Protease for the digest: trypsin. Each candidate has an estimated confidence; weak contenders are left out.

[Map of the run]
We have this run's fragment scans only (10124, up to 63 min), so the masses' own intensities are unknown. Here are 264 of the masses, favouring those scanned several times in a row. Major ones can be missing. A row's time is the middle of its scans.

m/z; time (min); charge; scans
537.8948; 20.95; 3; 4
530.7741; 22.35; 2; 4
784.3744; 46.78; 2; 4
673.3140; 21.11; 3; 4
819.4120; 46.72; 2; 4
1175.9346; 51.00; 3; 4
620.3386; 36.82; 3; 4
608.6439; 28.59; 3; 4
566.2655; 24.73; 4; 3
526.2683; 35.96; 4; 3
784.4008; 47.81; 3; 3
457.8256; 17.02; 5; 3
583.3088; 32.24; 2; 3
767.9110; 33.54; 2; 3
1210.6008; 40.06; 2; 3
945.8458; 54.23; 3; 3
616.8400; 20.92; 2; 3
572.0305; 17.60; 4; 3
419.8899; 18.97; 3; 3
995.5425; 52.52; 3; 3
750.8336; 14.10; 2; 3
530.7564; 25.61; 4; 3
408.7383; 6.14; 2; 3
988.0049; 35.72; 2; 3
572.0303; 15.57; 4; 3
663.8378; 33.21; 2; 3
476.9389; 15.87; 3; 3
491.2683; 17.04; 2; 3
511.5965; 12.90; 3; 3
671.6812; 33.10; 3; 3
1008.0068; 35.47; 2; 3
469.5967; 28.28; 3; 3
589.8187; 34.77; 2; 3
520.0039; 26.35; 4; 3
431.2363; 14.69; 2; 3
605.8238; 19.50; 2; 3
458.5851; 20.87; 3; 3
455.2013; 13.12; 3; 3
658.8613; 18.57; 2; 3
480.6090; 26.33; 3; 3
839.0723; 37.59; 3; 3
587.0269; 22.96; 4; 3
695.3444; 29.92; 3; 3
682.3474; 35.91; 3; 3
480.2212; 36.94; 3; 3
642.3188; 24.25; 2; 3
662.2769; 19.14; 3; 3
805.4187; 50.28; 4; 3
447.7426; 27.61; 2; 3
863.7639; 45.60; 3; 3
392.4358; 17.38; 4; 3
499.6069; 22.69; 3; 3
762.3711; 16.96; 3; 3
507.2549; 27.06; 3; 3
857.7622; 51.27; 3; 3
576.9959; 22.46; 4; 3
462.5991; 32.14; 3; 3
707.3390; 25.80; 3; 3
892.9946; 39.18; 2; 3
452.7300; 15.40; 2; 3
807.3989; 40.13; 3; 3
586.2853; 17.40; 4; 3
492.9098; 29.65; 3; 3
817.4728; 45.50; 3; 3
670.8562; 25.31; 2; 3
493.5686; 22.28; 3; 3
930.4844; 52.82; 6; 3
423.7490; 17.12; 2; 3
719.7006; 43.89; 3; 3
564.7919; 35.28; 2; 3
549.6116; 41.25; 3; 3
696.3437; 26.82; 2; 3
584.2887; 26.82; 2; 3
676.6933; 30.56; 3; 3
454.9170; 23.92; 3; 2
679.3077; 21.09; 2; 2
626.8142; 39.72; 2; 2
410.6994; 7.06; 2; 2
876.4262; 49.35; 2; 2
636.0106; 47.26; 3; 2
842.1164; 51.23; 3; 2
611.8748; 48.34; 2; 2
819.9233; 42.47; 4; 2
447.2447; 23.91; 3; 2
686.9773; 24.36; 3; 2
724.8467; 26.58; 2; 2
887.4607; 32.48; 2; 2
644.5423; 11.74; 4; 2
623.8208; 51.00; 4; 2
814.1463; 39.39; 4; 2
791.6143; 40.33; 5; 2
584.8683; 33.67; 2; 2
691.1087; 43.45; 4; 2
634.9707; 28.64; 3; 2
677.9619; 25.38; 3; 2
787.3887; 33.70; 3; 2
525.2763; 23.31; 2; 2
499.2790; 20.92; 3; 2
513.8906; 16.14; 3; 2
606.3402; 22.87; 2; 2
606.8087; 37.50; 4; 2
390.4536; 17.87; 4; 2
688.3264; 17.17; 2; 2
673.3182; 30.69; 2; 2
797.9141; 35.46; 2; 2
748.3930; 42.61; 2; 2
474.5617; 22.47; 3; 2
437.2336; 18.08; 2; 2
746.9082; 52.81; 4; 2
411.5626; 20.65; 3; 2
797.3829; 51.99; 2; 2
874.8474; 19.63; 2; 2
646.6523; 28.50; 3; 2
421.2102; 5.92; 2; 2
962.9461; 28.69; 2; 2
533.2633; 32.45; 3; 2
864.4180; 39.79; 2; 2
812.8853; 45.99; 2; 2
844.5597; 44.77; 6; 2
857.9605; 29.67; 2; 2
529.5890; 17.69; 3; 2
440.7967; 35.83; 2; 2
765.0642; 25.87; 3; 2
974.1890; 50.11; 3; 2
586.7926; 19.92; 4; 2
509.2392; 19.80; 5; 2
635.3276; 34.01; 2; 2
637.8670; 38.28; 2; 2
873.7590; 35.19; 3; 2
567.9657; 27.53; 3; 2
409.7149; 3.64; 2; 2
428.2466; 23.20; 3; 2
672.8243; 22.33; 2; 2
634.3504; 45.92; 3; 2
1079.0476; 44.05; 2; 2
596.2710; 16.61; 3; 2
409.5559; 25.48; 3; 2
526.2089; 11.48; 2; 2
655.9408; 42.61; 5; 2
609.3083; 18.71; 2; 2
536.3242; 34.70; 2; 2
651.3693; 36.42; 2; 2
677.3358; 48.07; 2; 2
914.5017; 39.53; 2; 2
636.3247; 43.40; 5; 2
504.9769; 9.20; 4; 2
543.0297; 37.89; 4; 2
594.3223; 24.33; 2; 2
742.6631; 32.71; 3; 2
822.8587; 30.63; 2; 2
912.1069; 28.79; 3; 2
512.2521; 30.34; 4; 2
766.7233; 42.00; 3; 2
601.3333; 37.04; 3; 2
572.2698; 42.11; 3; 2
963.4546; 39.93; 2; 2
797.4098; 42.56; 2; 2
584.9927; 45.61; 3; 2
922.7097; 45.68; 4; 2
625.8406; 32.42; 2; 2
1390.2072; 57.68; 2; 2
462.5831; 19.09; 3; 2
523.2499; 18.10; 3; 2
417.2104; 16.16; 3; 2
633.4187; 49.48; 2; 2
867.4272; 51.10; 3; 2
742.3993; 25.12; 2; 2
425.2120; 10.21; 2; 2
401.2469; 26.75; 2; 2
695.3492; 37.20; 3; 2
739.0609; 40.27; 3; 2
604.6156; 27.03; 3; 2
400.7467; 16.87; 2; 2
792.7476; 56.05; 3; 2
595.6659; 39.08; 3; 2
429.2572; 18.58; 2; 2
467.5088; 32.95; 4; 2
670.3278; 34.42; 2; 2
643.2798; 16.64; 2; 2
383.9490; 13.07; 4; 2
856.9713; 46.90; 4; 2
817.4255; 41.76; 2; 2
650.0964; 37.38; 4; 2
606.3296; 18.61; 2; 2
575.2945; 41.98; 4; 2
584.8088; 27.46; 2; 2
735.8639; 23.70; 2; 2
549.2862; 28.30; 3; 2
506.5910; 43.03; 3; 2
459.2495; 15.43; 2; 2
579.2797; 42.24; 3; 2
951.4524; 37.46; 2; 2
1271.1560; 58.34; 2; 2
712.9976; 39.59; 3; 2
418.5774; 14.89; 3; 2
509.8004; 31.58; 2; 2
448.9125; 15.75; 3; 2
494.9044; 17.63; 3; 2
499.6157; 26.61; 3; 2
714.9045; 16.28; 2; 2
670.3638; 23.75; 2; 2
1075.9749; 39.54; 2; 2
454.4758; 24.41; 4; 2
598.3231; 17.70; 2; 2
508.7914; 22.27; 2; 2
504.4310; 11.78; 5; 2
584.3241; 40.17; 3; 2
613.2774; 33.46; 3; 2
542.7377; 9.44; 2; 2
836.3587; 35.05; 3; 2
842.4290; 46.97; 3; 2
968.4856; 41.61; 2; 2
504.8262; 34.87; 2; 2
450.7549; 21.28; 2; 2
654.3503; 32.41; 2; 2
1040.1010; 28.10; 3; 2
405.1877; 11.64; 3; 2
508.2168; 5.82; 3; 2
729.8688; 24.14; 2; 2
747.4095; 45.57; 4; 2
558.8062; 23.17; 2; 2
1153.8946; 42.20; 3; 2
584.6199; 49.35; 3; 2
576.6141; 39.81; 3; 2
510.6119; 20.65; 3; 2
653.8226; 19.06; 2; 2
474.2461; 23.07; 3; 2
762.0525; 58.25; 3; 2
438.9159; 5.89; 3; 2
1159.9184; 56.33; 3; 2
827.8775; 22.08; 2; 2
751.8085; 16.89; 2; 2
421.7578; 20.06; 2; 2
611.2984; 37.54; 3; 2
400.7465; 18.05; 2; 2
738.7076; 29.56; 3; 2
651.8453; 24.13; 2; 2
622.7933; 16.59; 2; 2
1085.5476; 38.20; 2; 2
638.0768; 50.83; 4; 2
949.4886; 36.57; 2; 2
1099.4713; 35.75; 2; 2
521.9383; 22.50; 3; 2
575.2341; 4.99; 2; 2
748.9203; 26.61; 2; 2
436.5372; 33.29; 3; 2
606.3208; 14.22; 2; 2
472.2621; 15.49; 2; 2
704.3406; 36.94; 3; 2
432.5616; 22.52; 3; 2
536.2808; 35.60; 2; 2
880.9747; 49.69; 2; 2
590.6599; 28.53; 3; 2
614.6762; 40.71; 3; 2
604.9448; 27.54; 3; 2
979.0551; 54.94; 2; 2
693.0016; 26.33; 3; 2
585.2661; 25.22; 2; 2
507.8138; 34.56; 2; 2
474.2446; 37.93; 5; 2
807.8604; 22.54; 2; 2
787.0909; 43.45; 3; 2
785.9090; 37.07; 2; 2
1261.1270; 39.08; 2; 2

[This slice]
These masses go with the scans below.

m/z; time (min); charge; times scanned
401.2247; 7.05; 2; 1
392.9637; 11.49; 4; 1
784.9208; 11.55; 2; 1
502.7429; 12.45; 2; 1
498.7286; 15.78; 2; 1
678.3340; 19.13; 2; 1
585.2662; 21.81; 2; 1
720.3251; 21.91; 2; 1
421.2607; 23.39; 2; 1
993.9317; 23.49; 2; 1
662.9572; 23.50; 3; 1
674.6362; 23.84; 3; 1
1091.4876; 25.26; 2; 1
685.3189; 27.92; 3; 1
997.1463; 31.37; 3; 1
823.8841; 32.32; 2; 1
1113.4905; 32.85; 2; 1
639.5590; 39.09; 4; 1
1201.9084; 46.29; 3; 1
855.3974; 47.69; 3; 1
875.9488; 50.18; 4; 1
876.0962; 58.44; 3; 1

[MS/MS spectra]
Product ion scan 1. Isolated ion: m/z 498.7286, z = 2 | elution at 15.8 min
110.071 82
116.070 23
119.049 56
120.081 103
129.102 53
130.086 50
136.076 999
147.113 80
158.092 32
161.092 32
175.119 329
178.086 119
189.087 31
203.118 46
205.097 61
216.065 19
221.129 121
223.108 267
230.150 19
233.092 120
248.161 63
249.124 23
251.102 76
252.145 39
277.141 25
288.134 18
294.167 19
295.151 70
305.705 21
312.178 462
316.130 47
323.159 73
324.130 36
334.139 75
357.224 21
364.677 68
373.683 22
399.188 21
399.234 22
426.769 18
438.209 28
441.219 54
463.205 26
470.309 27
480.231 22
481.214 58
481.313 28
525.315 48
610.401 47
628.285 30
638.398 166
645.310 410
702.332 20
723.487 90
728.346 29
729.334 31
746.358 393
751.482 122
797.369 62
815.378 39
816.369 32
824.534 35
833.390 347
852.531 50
Fragment assignments:
175.119 → y1 +R
312.178 → y2 +H
441.219 → y3 +E
645.310 → y5 +FG
323.159 → y5^2+
746.358 → y6 +T
373.683 → y6^2+
833.390 → y7 +S
251.102 → b2 +YS
158.092 → y1-NH3
294.167 → y2-H2O
295.151 → y2-NH3
480.231 → y4-H2O
628.285 → y5-NH3
728.346 → y6-H2O
729.334 → y6-NH3
364.677 → y6-H2O^2+
815.378 → y7-H2O
816.369 → y7-NH3
233.092 → b2-H2O
334.139 → b3-H2O
223.108 → a2
161.092 → internal ST-CO
189.087 → internal ST
205.097 → internal FG
221.129 → internal TF-CO
249.124 → internal TF
324.130 → internal GEH
110.071 → imm. H
120.081 → imm. F
136.076 → imm. Y
Shortlist:
#1 YSTFGEHR [very high]

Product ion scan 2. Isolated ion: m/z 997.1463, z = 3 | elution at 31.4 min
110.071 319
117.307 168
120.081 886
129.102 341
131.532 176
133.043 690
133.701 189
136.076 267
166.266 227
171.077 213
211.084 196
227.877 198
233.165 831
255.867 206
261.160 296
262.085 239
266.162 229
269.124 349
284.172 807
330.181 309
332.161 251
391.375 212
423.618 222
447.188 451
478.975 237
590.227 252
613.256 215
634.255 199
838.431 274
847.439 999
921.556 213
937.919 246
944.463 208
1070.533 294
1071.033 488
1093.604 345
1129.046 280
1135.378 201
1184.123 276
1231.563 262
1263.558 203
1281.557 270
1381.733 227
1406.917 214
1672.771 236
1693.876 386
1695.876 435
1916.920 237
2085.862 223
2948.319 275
Fragment assignments:
284.172 → y2 +HK
921.556 → y9
1093.604 → y11 +GD
1381.733 → y13 +C(cam)K
1693.876 → y16 +PNT
847.439 → y16^2+
1070.533 → y20^2+
261.160 → b2 +FL
129.102 → y1-H2O
266.162 → y2-H2O
838.431 → y16-H2O^2+
233.165 → a2
262.085 → internal C(cam)T
332.161 → internal PYA
447.188 → internal DPYA
110.071 → imm. H
120.081 → imm. F
133.043 → imm. C(cam)
136.076 → imm. Y
1071.033 → y20^2+ M+1
Shortlist:
#1 FLC(cam)TGGVDPYADPNTC(cam)KGDSGGPLIIHK [high]

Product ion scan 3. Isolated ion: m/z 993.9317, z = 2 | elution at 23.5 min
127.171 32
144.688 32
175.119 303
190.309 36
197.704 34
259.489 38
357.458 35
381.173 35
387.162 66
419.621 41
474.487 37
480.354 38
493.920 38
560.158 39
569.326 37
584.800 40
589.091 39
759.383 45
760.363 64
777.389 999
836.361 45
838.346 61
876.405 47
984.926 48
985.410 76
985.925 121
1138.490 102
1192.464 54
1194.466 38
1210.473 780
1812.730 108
Fragment assignments:
175.119 → y1 +R
777.389 → y6
838.346 → b7
1210.473 → b10 +QED
1812.730 → b15
387.162 → y3-NH3
759.383 → y6-H2O
760.363 → y6-NH3
1192.464 → b10-H2O
984.926 → p-H2O^2+
985.410 → p-NH3^2+
Shortlist:
#1 VSEIEEEQEDPYLNDR plus a sodium ion in place of a proton (+21.982 Da), site not determined [low]

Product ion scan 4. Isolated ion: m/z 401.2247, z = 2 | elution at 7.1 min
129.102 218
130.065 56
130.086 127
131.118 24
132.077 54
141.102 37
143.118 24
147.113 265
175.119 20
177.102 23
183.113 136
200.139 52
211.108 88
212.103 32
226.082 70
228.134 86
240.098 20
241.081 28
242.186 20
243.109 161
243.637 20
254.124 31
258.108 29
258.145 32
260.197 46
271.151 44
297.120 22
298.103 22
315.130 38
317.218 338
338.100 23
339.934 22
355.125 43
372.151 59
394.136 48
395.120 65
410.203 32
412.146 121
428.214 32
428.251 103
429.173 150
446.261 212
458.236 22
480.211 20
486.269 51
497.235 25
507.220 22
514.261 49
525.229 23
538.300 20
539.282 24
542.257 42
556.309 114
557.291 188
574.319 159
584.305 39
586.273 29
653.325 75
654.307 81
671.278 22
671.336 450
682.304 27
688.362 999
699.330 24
Fragment assignments:
147.113 → y1 +K
260.197 → y2 +L
317.218 → y3 +G
446.261 → y4 +E
574.319 → y5 +Q
688.362 → y6 +N
228.134 → b2 +IN
542.257 → b5 +QEG
129.102 → y1-H2O
130.086 → y1-NH3
242.186 → y2-H2O
428.251 → y4-H2O
556.309 → y5-H2O
557.291 → y5-NH3
671.336 → y6-NH3
211.108 → b2-NH3
525.229 → b5-NH3
200.139 → a2
514.261 → a5
240.098 → internal QE-H2O
243.109 → internal NQ
258.108 → internal QE
297.120 → internal QEG-H2O
315.130 → internal QEG
372.151 → internal NQE
428.214 → internal QEGL
429.173 → internal NQEG
Shortlist:
#1 INQEGLK [high]

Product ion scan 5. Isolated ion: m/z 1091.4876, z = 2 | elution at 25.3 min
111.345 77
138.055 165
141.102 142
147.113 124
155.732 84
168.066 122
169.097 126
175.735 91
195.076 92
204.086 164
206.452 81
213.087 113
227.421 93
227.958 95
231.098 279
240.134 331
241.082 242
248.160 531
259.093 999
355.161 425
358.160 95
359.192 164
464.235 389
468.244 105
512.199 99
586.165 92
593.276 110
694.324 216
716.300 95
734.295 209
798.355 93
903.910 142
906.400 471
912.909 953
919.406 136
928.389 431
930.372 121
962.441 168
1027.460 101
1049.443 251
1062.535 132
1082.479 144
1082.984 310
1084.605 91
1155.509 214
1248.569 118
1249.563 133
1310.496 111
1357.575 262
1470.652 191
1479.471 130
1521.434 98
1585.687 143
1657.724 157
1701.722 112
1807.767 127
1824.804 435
Fragment assignments:
147.113 → y1 +K
248.160 → y2 +T
464.235 → y4 +SE
593.276 → y5 +E
694.324 → y6 +T
928.389 → y8 +PD(na)
1357.575 → y12
1470.652 → y13 +L
1585.687 → y14 +D
1824.804 → y17 +PAA
912.909 → y17^2+
962.441 → y18^2+ +V
259.093 → b2 +EE
358.160 → b3 +V
1027.460 → b10
1155.509 → b11 +Q
359.192 → y3-H2O
1807.767 → y17-NH3
903.910 → y17-H2O^2+
241.082 → b2-H2O
1701.722 → b16-NH3
231.098 → a2
1082.479 → p-H2O^2+
1082.984 → p-NH3^2+
141.102 → internal PA-CO
169.097 → internal PA
240.134 → internal PAA
355.161 → internal PAAD
468.244 → internal PAADL
Shortlist:
#1 EEVPAADLSDQVPDTESETK and a sodium ion in place of a proton (+21.982 Da), position not fixed by the fragments [high]

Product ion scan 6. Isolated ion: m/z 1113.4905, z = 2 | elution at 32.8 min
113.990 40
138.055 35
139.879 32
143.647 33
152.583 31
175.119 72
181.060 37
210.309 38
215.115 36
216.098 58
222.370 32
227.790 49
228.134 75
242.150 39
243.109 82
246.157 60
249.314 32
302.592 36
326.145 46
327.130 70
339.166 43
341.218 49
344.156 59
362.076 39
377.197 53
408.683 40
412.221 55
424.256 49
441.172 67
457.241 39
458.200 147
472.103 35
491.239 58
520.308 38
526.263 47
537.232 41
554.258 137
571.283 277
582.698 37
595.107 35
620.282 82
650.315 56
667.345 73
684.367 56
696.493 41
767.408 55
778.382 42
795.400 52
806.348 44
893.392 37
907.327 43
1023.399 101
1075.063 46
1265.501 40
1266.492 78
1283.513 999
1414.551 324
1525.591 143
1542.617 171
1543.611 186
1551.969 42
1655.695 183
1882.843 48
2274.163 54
Fragment assignments:
175.119 → y1 +R
246.157 → y2 +A
377.197 → y3 +M
491.239 → y4 +N
620.282 → y5 +Q(deam)
806.348 → y7 +GE
1023.399 → y9 +GC(cam)
1283.513 → y11 +PY
1414.551 → y12 +M
1542.617 → y13 +Q
1655.695 → y14 +L
1882.843 → y16 +NL
216.098 → b2 +NT
344.156 → b3 +Q
458.200 → b4 +N
571.283 → b5 +L
684.367 → b6 +L
1265.501 → y11-H2O
1266.492 → y11-NH3
1525.591 → y13-NH3
326.145 → b3-H2O
327.130 → b3-NH3
441.172 → b4-NH3
554.258 → b5-NH3
667.345 → b6-NH3
795.400 → b7-NH3
215.115 → internal QN-CO
228.134 → internal NL
242.150 → internal LQ
243.109 → internal QN
341.218 → internal NLL
457.241 → internal TQNL
1543.611 → y13 M+1
Shortlist:
#1 NTQNLLQMPYGC(cam)GEQ(deam)NMAR [moderate]
#2 NTQNLLQMPYGC(cam)GEQN(deam)MAR [very low]
The fragments leave the site open.

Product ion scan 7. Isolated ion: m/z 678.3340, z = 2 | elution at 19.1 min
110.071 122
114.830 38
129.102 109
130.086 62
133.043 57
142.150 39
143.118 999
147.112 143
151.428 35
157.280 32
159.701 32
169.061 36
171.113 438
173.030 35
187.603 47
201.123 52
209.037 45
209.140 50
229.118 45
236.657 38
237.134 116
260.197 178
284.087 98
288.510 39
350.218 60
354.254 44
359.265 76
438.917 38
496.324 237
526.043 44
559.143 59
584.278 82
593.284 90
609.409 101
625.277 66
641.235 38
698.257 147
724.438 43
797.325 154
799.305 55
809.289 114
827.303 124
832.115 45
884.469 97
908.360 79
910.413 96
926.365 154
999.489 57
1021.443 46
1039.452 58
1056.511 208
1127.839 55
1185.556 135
Fragment assignments:
147.112 → y1 +K
260.197 → y2 +L
359.265 → y3 +V
496.324 → y4 +H
609.409 → y5 +I
724.438 → y6 +D
884.469 → y7 +C(cam)
999.489 → y8 +D
1056.511 → y9 +G
1185.556 → y10 +E
593.284 → y10^2+
171.113 → b2 +AV
129.102 → y1-H2O
130.086 → y1-NH3
584.278 → y10-H2O^2+
143.118 → a2
201.123 → internal VE-CO
209.140 → internal HV-CO
229.118 → internal VE
237.134 → internal HV
350.218 → internal IHV
110.071 → imm. H
133.043 → imm. C(cam)
Shortlist:
#1 AVEGDC(cam)DIHVLK [very high]

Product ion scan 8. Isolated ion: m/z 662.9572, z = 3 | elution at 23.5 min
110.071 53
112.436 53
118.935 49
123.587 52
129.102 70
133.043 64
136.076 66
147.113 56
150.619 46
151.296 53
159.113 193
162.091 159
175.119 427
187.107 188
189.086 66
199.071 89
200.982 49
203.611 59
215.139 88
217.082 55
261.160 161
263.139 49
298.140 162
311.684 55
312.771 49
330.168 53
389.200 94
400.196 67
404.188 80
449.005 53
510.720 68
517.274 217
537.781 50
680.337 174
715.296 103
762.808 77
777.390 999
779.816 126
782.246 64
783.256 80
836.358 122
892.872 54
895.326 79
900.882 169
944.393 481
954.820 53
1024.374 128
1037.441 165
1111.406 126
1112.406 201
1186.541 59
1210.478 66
Fragment assignments:
175.119 → y1 +R
404.188 → y3 +ND
517.274 → y4 +L
680.337 → y5 +Y
777.390 → y6 +P
389.200 → y6^2+
715.296 → y11^2+
779.816 → y12^2+ +E
836.358 → y13^2+ +I
900.882 → y14^2+ +E
944.393 → y15^2+ +S
187.107 → b2 +VS
1210.478 → b10
298.140 → b3-H2O
159.113 → a2
189.086 → internal SE-CO
199.071 → internal SE-H2O
217.082 → internal SE
330.168 → internal SEI
136.076 → imm. Y
Shortlist:
#1 VSEIEEEQEDPYLNDR with a sodium ion in place of a proton (+21.982 Da) (unlocalised) [high]

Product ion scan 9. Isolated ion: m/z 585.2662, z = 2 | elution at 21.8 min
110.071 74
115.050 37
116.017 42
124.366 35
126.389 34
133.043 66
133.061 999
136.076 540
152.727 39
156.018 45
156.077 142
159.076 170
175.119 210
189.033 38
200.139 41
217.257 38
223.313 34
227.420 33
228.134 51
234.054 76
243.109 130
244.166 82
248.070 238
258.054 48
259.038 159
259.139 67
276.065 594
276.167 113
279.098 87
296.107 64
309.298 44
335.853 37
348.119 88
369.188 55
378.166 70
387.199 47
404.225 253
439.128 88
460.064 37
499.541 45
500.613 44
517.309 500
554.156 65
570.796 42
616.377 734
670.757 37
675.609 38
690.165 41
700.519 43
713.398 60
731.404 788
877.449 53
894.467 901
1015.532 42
Fragment assignments:
175.119 → y1 +R
276.167 → y2 +T
404.225 → y3 +Q
517.309 → y4 +L
616.377 → y5 +V
731.404 → y6 +D
894.467 → y7 +Y
276.065 → b2 +DC(cam)
439.128 → b3 +Y
554.156 → b4 +D
259.139 → y2-NH3
387.199 → y3-NH3
713.398 → y6-H2O
877.449 → y7-NH3
258.054 → b2-H2O
248.070 → a2
279.098 → internal YD
378.166 → internal YDV
133.043 → imm. C(cam)
136.076 → imm. Y
Shortlist:
#1 DC(cam)YDVLQTR [very high]

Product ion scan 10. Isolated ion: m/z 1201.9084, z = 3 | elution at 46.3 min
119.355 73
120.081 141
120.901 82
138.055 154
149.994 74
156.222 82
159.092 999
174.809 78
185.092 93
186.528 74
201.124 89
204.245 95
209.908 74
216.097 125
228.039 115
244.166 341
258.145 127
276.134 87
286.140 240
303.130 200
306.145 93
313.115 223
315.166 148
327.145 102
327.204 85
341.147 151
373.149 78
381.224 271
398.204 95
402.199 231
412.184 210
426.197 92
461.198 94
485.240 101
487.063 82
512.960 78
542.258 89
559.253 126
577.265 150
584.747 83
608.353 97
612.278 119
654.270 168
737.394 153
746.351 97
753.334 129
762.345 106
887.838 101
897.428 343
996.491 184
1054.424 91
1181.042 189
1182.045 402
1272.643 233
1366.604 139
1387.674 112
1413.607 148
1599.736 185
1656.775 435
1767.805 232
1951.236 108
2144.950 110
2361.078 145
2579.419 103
Fragment assignments:
244.166 → y2 +PK
381.224 → y3 +H
608.353 → y5 +VQ
737.394 → y6 +E
897.428 → y7 +C(cam)
996.491 → y8 +V
1272.643 → y10 +YL
1387.674 → y11 +D
1599.736 → y13 +PD
1656.775 → y14 +G
2361.078 → y21
1181.042 → y21^2+
286.140 → b3 +DGL
559.253 → b5 +WS
1767.805 → y15-NH3
612.278 → b6-H2O
258.145 → a3
185.092 → internal PS
216.097 → internal SQ
276.134 → internal FQ
303.130 → internal SSQ
306.145 → internal SAF
315.166 → internal SQV
327.204 → internal QVV
402.199 → internal SSQV
577.265 → internal PSSSAF
120.081 → imm. F
159.092 → imm. W
Shortlist:
#1 DGLWSASSQVVLPSSSAFQGPDDYLVC(cam)EVQHPK [high]

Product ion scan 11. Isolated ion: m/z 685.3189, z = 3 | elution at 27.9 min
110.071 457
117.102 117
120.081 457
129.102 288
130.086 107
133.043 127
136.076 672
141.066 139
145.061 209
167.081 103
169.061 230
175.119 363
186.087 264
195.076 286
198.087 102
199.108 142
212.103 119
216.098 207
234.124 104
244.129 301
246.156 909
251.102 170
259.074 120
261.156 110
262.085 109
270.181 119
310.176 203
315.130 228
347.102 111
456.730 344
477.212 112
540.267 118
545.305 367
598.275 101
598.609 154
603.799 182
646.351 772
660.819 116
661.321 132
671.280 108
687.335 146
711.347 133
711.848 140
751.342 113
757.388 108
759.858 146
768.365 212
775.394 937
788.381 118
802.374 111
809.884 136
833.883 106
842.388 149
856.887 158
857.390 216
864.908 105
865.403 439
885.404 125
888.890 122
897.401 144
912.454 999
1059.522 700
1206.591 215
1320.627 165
Fragment assignments:
175.119 → y1 +R
246.156 → y2 +A
545.305 → y5 +GLE
646.351 → y6 +T
775.394 → y7 +E
912.454 → y8 +H
456.730 → y8^2+
1059.522 → y9 +F
1206.591 → y10 +F
603.799 → y10^2+
1320.627 → y11 +N
660.819 → y11^2+
711.347 → y12^2+ +T
768.365 → y13^2+ +N
145.061 → b2 +SG
244.129 → b3 +V
757.388 → y7-H2O
759.858 → y13-NH3^2+
897.401 → y15-NH3^2+
198.087 → internal NT-H2O
216.098 → internal NT
262.085 → internal M(ox)N
477.212 → internal NTNF
110.071 → imm. H
120.081 → imm. F
661.321 → y11^2+ M+1
711.848 → y12^2+ M+1
Shortlist:
#1 SGVQM(ox)NTNFFHETGLEAR [very high]
Looks chimeric with: GQELC(cam)ADYSENTFTEYK, 3+, precursor 685.63. Ions: b2 186.087, y2 310.176, b3 315.130, y4 540.267, y5 687.335, y6 788.381

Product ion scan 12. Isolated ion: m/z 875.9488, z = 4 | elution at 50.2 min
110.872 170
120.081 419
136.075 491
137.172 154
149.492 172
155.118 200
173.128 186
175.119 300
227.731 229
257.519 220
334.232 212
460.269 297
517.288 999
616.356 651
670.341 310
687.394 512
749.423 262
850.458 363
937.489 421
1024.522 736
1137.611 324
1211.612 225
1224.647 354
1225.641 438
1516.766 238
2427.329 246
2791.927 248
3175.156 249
Fragment assignments:
175.119 → y1 +R
460.269 → y3 +WV
517.288 → y4 +G
616.356 → y5 +V
687.394 → y6 +A
850.458 → y7 +Y
937.489 → y8 +S
1024.522 → y9 +S
1137.611 → y10 +L
1224.647 → y11 +S
670.341 → b7
120.081 → imm. F
136.075 → imm. Y
1225.641 → y11 M+1
Shortlist:
#1 ESGPSLVKPSQTLSLTC(cam)TVSGFSLSSYAVGWVR [high]

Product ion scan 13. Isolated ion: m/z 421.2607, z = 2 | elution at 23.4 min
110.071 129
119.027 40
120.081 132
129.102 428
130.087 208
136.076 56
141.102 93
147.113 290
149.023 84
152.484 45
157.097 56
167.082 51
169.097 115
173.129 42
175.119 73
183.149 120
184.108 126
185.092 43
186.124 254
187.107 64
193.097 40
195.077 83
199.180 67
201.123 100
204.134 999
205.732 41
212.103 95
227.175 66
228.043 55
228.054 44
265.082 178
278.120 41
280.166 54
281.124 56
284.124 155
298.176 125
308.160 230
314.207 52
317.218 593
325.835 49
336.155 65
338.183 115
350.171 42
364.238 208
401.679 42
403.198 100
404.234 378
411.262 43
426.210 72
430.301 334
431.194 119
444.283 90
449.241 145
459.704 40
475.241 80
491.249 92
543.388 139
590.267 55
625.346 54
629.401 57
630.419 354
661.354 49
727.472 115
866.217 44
Fragment assignments:
147.113 → y1 +K
204.134 → y2 +G
317.218 → y3 +L
430.301 → y4 +L
543.388 → y5 +L
630.419 → y6 +S
727.472 → y7 +P
364.238 → y7^2+
212.103 → b2 +NP
129.102 → y1-H2O
130.087 → y1-NH3
186.124 → y2-H2O
187.107 → y2-NH3
195.077 → b2-NH3
281.124 → b3-H2O
184.108 → a2
157.097 → internal PS-CO
167.082 → internal PS-H2O
173.129 → internal SL-CO
185.092 → internal PS
199.180 → internal LL-CO
201.123 → internal SL
227.175 → internal LL
280.166 → internal PSL-H2O
298.176 → internal PSL
314.207 → internal SLL
411.262 → internal PSLL
Shortlist:
#1 NPSLLLGK [very high]

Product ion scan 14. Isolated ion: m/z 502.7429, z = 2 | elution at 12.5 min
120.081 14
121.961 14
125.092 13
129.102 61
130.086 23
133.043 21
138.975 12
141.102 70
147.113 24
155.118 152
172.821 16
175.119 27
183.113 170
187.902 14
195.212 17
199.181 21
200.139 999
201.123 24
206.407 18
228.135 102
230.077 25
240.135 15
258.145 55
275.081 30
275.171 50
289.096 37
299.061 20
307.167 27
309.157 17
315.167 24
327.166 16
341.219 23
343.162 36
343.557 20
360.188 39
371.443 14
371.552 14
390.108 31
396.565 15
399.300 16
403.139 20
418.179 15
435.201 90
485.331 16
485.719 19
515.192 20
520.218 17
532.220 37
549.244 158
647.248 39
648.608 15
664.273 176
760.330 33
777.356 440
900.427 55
Fragment assignments:
147.113 → y1 +K
275.171 → y2 +Q
435.201 → y3 +C(cam)
549.244 → y4 +N
664.273 → y5 +D
777.356 → y6 +L
228.135 → b2 +NI
341.219 → b3 +L
129.102 → y1-H2O
130.086 → y1-NH3
258.145 → y2-NH3
418.179 → y3-NH3
532.220 → y4-NH3
647.248 → y5-NH3
760.330 → y6-NH3
200.139 → a2
230.077 → internal DN
275.081 → internal NC(cam)
289.096 → internal C(cam)Q
343.162 → internal LDN
390.108 → internal DNC(cam)
403.139 → internal NC(cam)Q
133.043 → imm. C(cam)
Shortlist:
#1 NILDNC(cam)QK [very high]

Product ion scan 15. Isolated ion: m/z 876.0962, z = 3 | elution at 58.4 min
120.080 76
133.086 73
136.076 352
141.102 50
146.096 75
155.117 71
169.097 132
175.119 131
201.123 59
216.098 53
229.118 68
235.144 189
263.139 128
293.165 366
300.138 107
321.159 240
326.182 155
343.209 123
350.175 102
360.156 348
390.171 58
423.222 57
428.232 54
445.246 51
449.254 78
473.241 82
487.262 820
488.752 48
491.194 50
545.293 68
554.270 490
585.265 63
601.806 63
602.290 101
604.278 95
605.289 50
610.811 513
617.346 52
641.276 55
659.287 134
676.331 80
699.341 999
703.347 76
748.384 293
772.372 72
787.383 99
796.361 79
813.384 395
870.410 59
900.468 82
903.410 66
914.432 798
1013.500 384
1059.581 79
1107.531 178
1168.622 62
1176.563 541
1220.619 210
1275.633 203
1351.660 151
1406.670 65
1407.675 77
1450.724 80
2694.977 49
Fragment assignments:
175.119 → y1 +R
343.209 → y3 +PA
487.262 → y5 +GS
602.290 → y6 +D
699.341 → y7 +P
350.175 → y7^2+
813.384 → y8 +N
914.432 → y9 +T
1013.500 → y10 +V
1176.563 → y11 +Y
1275.633 → y12 +V
1406.670 → y13 +M
321.159 → b2 +(+26)-FF
449.254 → b3 +K
617.346 → b5 +PA
748.384 → b6 +M
423.222 → b7^2+ +P
1107.531 → b9 +FD
554.270 → b9^2+
1220.619 → b10 +L
610.811 → b10^2+
1351.660 → b11 +M
676.331 → b11^2+
1450.724 → b12 +V
326.182 → y3-NH3
585.265 → y6-NH3
796.361 → y8-NH3
601.806 → b10-H2O^2+
146.096 → a1
293.165 → a2
141.102 → internal PA-CO
169.097 → internal PA
201.123 → internal VT
216.098 → internal TN
229.118 → internal DL
235.144 → internal VY-CO
263.139 → internal VY
300.138 → internal PAM
360.156 → internal PFD
428.232 → internal KPAM
473.241 → internal PFDL
491.194 → internal MPFD
604.278 → internal PFDLM
659.287 → internal PAMPFD
703.347 → internal PFDLMV
120.080 → imm. F
136.076 → imm. Y
1407.675 → y13 M+1
Shortlist:
#1 (+26)-FFKPAMPFDLMVYVTNPDGSPAR [moderate]

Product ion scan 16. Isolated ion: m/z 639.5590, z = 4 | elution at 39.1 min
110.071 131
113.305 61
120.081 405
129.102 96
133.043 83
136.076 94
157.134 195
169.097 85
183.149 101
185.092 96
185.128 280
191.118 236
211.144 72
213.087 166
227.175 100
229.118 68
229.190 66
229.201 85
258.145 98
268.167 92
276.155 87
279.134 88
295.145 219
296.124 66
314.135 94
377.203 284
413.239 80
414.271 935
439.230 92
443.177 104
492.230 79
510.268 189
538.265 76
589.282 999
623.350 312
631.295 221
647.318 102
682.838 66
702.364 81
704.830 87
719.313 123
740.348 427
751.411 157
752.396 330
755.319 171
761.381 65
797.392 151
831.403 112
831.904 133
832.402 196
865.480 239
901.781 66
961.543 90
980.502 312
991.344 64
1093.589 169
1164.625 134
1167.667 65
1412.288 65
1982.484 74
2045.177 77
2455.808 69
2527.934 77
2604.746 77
Fragment assignments:
276.155 → y2 +EK
377.203 → y3 +T
492.230 → y4 +D
589.282 → y5 +P
295.145 → y5^2+
702.364 → y6 +L
761.381 → b6
647.318 → b10^2+
682.838 → b11^2+ +A
740.348 → b12^2+ +D
129.102 → y1-H2O
258.145 → y2-H2O
296.124 → internal PDT-H2O
314.135 → internal PDT
443.177 → internal PDTE
110.071 → imm. H
120.081 → imm. F
133.043 → imm. C(cam)
Shortlist:
#1 (cam)-AFDEKLFTFHADIC(cam)TLPDTEK [very low]

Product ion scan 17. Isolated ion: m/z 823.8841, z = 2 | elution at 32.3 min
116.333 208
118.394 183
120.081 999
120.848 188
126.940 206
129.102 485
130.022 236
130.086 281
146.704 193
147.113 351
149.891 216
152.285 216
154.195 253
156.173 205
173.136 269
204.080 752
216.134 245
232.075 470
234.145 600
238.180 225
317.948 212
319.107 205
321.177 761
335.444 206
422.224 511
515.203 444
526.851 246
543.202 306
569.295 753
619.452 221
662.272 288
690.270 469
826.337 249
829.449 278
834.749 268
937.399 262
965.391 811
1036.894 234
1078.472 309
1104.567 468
Fragment assignments:
147.113 → y1 +K
234.145 → y2 +S
321.177 → y3 +S
422.224 → y4 +T
569.295 → y5 +F
829.449 → y7 +FL
1104.567 → y9 +FQ
232.075 → b2 +C(cam)A
319.107 → b3 +S
543.202 → b5 +SH
690.270 → b6 +F
965.391 → b8 +QF
1078.472 → b9 +L
129.102 → y1-H2O
130.086 → y1-NH3
216.134 → y2-H2O
204.080 → a2
515.203 → a5
662.272 → a6
937.399 → a8
120.081 → imm. F
Shortlist:
#1 C(cam)ASSHFQFLFTSSK [very high]

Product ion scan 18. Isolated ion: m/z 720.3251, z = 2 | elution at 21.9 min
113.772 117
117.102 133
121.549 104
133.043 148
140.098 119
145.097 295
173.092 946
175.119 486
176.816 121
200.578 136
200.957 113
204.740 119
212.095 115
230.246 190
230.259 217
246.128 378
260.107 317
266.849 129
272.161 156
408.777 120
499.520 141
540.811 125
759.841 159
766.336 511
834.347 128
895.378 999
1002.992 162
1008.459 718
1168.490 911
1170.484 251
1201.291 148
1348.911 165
Fragment assignments:
175.119 → y1 +R
766.336 → y6
895.378 → y7 +E
1008.459 → y8 +I
1168.490 → y9 +C(cam)
173.092 → b2 +TA
272.161 → b3 +V
145.097 → a2
260.107 → internal VC(cam)
133.043 → imm. C(cam)
Shortlist:
#1 TAVC(cam)IENSC(cam)MVR [very high]

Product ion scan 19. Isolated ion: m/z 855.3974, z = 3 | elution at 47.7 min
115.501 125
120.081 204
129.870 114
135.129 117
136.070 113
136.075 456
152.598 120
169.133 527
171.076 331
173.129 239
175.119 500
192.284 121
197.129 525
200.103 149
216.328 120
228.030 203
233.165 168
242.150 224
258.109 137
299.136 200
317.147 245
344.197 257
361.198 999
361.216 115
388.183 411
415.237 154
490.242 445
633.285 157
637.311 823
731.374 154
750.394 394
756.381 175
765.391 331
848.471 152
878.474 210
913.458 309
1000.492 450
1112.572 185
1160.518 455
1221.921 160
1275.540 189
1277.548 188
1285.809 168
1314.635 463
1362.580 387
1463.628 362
Fragment assignments:
175.119 → y1 +R
361.198 → y2 +W
490.242 → y3 +E
637.311 → y4 +F
750.394 → y5 +L
913.458 → y6 +Y
1000.492 → y7 +S
1160.518 → y8 +C(cam)
1275.540 → y9 +D
1362.580 → y10 +S
1463.628 → y11 +T
317.147 → b3 +STQ
388.183 → b4 +A
731.374 → b7 +PVF
171.076 → b2-H2O
299.136 → b3-H2O
169.133 → internal PV-CO
197.129 → internal PV
200.103 → internal QA
242.150 → internal LQ
258.109 → internal QE
344.197 → internal PVF
415.237 → internal APVF
120.081 → imm. F
136.075 → imm. Y
Shortlist:
#1 STQAPVFLQETSDC(cam)SYLFEWR [very high]
Looks chimeric with: SLPVSDSFLSVFEQR, 2+, precursor 855.94. Ions: y6 765.391, y7 878.474, y9 1112.572, y11 1314.635

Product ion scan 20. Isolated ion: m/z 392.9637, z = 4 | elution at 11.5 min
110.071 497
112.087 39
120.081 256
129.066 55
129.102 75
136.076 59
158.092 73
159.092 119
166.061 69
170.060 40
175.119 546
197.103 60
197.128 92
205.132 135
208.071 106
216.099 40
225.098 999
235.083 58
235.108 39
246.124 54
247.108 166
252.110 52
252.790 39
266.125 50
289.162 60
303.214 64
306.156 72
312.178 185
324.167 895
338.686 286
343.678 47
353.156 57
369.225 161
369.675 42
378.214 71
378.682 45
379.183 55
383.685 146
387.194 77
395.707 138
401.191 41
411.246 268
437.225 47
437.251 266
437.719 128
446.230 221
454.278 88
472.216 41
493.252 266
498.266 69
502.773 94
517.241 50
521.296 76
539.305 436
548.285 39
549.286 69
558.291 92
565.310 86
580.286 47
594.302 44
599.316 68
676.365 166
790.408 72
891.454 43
Fragment assignments:
175.119 → y1 +R
312.178 → y2 +H
411.246 → y3 +V
539.305 → y4 +Q
676.365 → y5 +H
338.686 → y5^2+
790.408 → y6 +N
395.707 → y6^2+
891.454 → y7 +T
446.230 → y7^2+
502.773 → y8^2+ +L
225.098 → b2 +SH
324.167 → b3 +V
437.251 → b4 +L
565.310 → b5 +Q
158.092 → y1-NH3
521.296 → y4-H2O
387.194 → y6-NH3^2+
437.225 → y7-H2O^2+
437.719 → y7-NH3^2+
558.291 → y9-NH3^2+
306.156 → b3-H2O
548.285 → b5-NH3
197.103 → a2
216.099 → internal TN
252.110 → internal NH
266.125 → internal HQ
353.156 → internal TNH
110.071 → imm. H
112.087 → imm. R-NH3
Shortlist:
#1 SHVLQLTNHQVHR [very high]

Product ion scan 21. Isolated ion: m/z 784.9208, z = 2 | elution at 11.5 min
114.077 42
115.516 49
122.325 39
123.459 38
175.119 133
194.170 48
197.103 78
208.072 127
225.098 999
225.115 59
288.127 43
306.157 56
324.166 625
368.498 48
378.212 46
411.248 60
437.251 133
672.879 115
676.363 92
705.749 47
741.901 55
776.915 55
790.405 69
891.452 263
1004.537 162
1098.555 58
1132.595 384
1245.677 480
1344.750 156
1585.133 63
Same neutral mass as scan 20, at another charge and at about the same time. Shared peaks include that scan's b2, b3, b4, y1, y3, y5, y6 and y7.
Fragment assignments:
175.119 → y1 +R
411.248 → y3 +VH
676.363 → y5 +HQ
790.405 → y6 +N
891.452 → y7 +T
1004.537 → y8 +L
1132.595 → y9 +Q
1245.677 → y10 +L
1344.750 → y11 +V
672.879 → y11^2+
225.098 → b2 +SH
324.166 → b3 +V
437.251 → b4 +L
306.157 → b3-H2O
197.103 → a2
Shortlist:
#1 SHVLQLTNHQVHR [very high]

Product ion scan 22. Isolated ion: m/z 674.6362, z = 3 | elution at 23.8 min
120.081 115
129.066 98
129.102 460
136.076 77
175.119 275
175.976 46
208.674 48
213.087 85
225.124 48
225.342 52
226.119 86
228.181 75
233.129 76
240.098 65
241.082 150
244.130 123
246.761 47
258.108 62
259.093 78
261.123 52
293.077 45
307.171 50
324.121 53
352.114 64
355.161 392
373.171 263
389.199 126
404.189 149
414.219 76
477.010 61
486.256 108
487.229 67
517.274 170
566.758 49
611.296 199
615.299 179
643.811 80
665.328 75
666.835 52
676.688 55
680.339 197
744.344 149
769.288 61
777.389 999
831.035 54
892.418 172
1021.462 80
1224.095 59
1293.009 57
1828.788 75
Compared with scan 8, this peptide measures about 35.04 Da heavier. The peaks in common include scan 8's y1, y3, y4, y5, y6 and y6^2+.
Fragment assignments:
175.119 → y1 +R
404.189 → y3 +ND
517.274 → y4 +L
680.339 → y5 +Y
777.389 → y6 +P
389.199 → y6^2+
892.418 → y7 +D
1021.462 → y8 +E
244.130 → b2 +(cam)-VS
373.171 → b3 +E
486.256 → b4 +I
615.299 → b5 +E
744.344 → b6 +E
226.119 → b2-H2O
355.161 → b3-H2O
129.102 → a1
213.087 → internal DP
233.129 → internal PY-CO
240.098 → internal EQ-H2O
241.082 → internal EE-H2O
258.108 → internal EQ
259.093 → internal EE
261.123 → internal PY
136.076 → imm. Y
Shortlist:
#1 (cam)-VSEIEEEQEDPYLNDR [moderate]

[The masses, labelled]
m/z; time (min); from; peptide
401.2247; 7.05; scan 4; INQEGLK
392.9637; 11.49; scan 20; SHVLQLTNHQVHR
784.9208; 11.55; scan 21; SHVLQLTNHQVHR
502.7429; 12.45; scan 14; NILDNC(cam)QK
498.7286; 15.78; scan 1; YSTFGEHR
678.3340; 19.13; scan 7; AVEGDC(cam)DIHVLK
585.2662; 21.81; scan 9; DC(cam)YDVLQTR
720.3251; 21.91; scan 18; TAVC(cam)IENSC(cam)MVR
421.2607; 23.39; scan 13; NPSLLLGK
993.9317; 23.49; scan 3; VSEIEEEQEDPYLNDR and a sodium ion in place of a proton (+21.982 Da), position not fixed by the fragments (only a guess)
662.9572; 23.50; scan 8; VSEIEEEQEDPYLNDR, carrying a sodium ion in place of a proton (+21.982 Da) at an undetermined site
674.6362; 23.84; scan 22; (cam)-VSEIEEEQEDPYLNDR (uncertain)
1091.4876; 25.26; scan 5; EEVPAADLSDQVPDTESETK with a sodium ion in place of a proton (+21.982 Da) (unlocalised)
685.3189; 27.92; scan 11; SGVQM(ox)NTNFFHETGLEAR
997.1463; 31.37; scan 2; FLC(cam)TGGVDPYADPNTC(cam)KGDSGGPLIIHK
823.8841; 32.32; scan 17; C(cam)ASSHFQFLFTSSK
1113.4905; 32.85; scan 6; NTQNLLQMPYGC(cam)GEQ(deam)NMAR (site uncertain)
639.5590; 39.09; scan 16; (cam)-AFDEKLFTFHADIC(cam)TLPDTEK (only a guess)
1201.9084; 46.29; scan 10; DGLWSASSQVVLPSSSAFQGPDDYLVC(cam)EVQHPK
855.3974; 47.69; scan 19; STQAPVFLQETSDC(cam)SYLFEWR
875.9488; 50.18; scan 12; ESGPSLVKPSQTLSLTC(cam)TVSGFSLSSYAVGWVR
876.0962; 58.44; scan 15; (+26)-FFKPAMPFDLMVYVTNPDGSPAR (uncertain)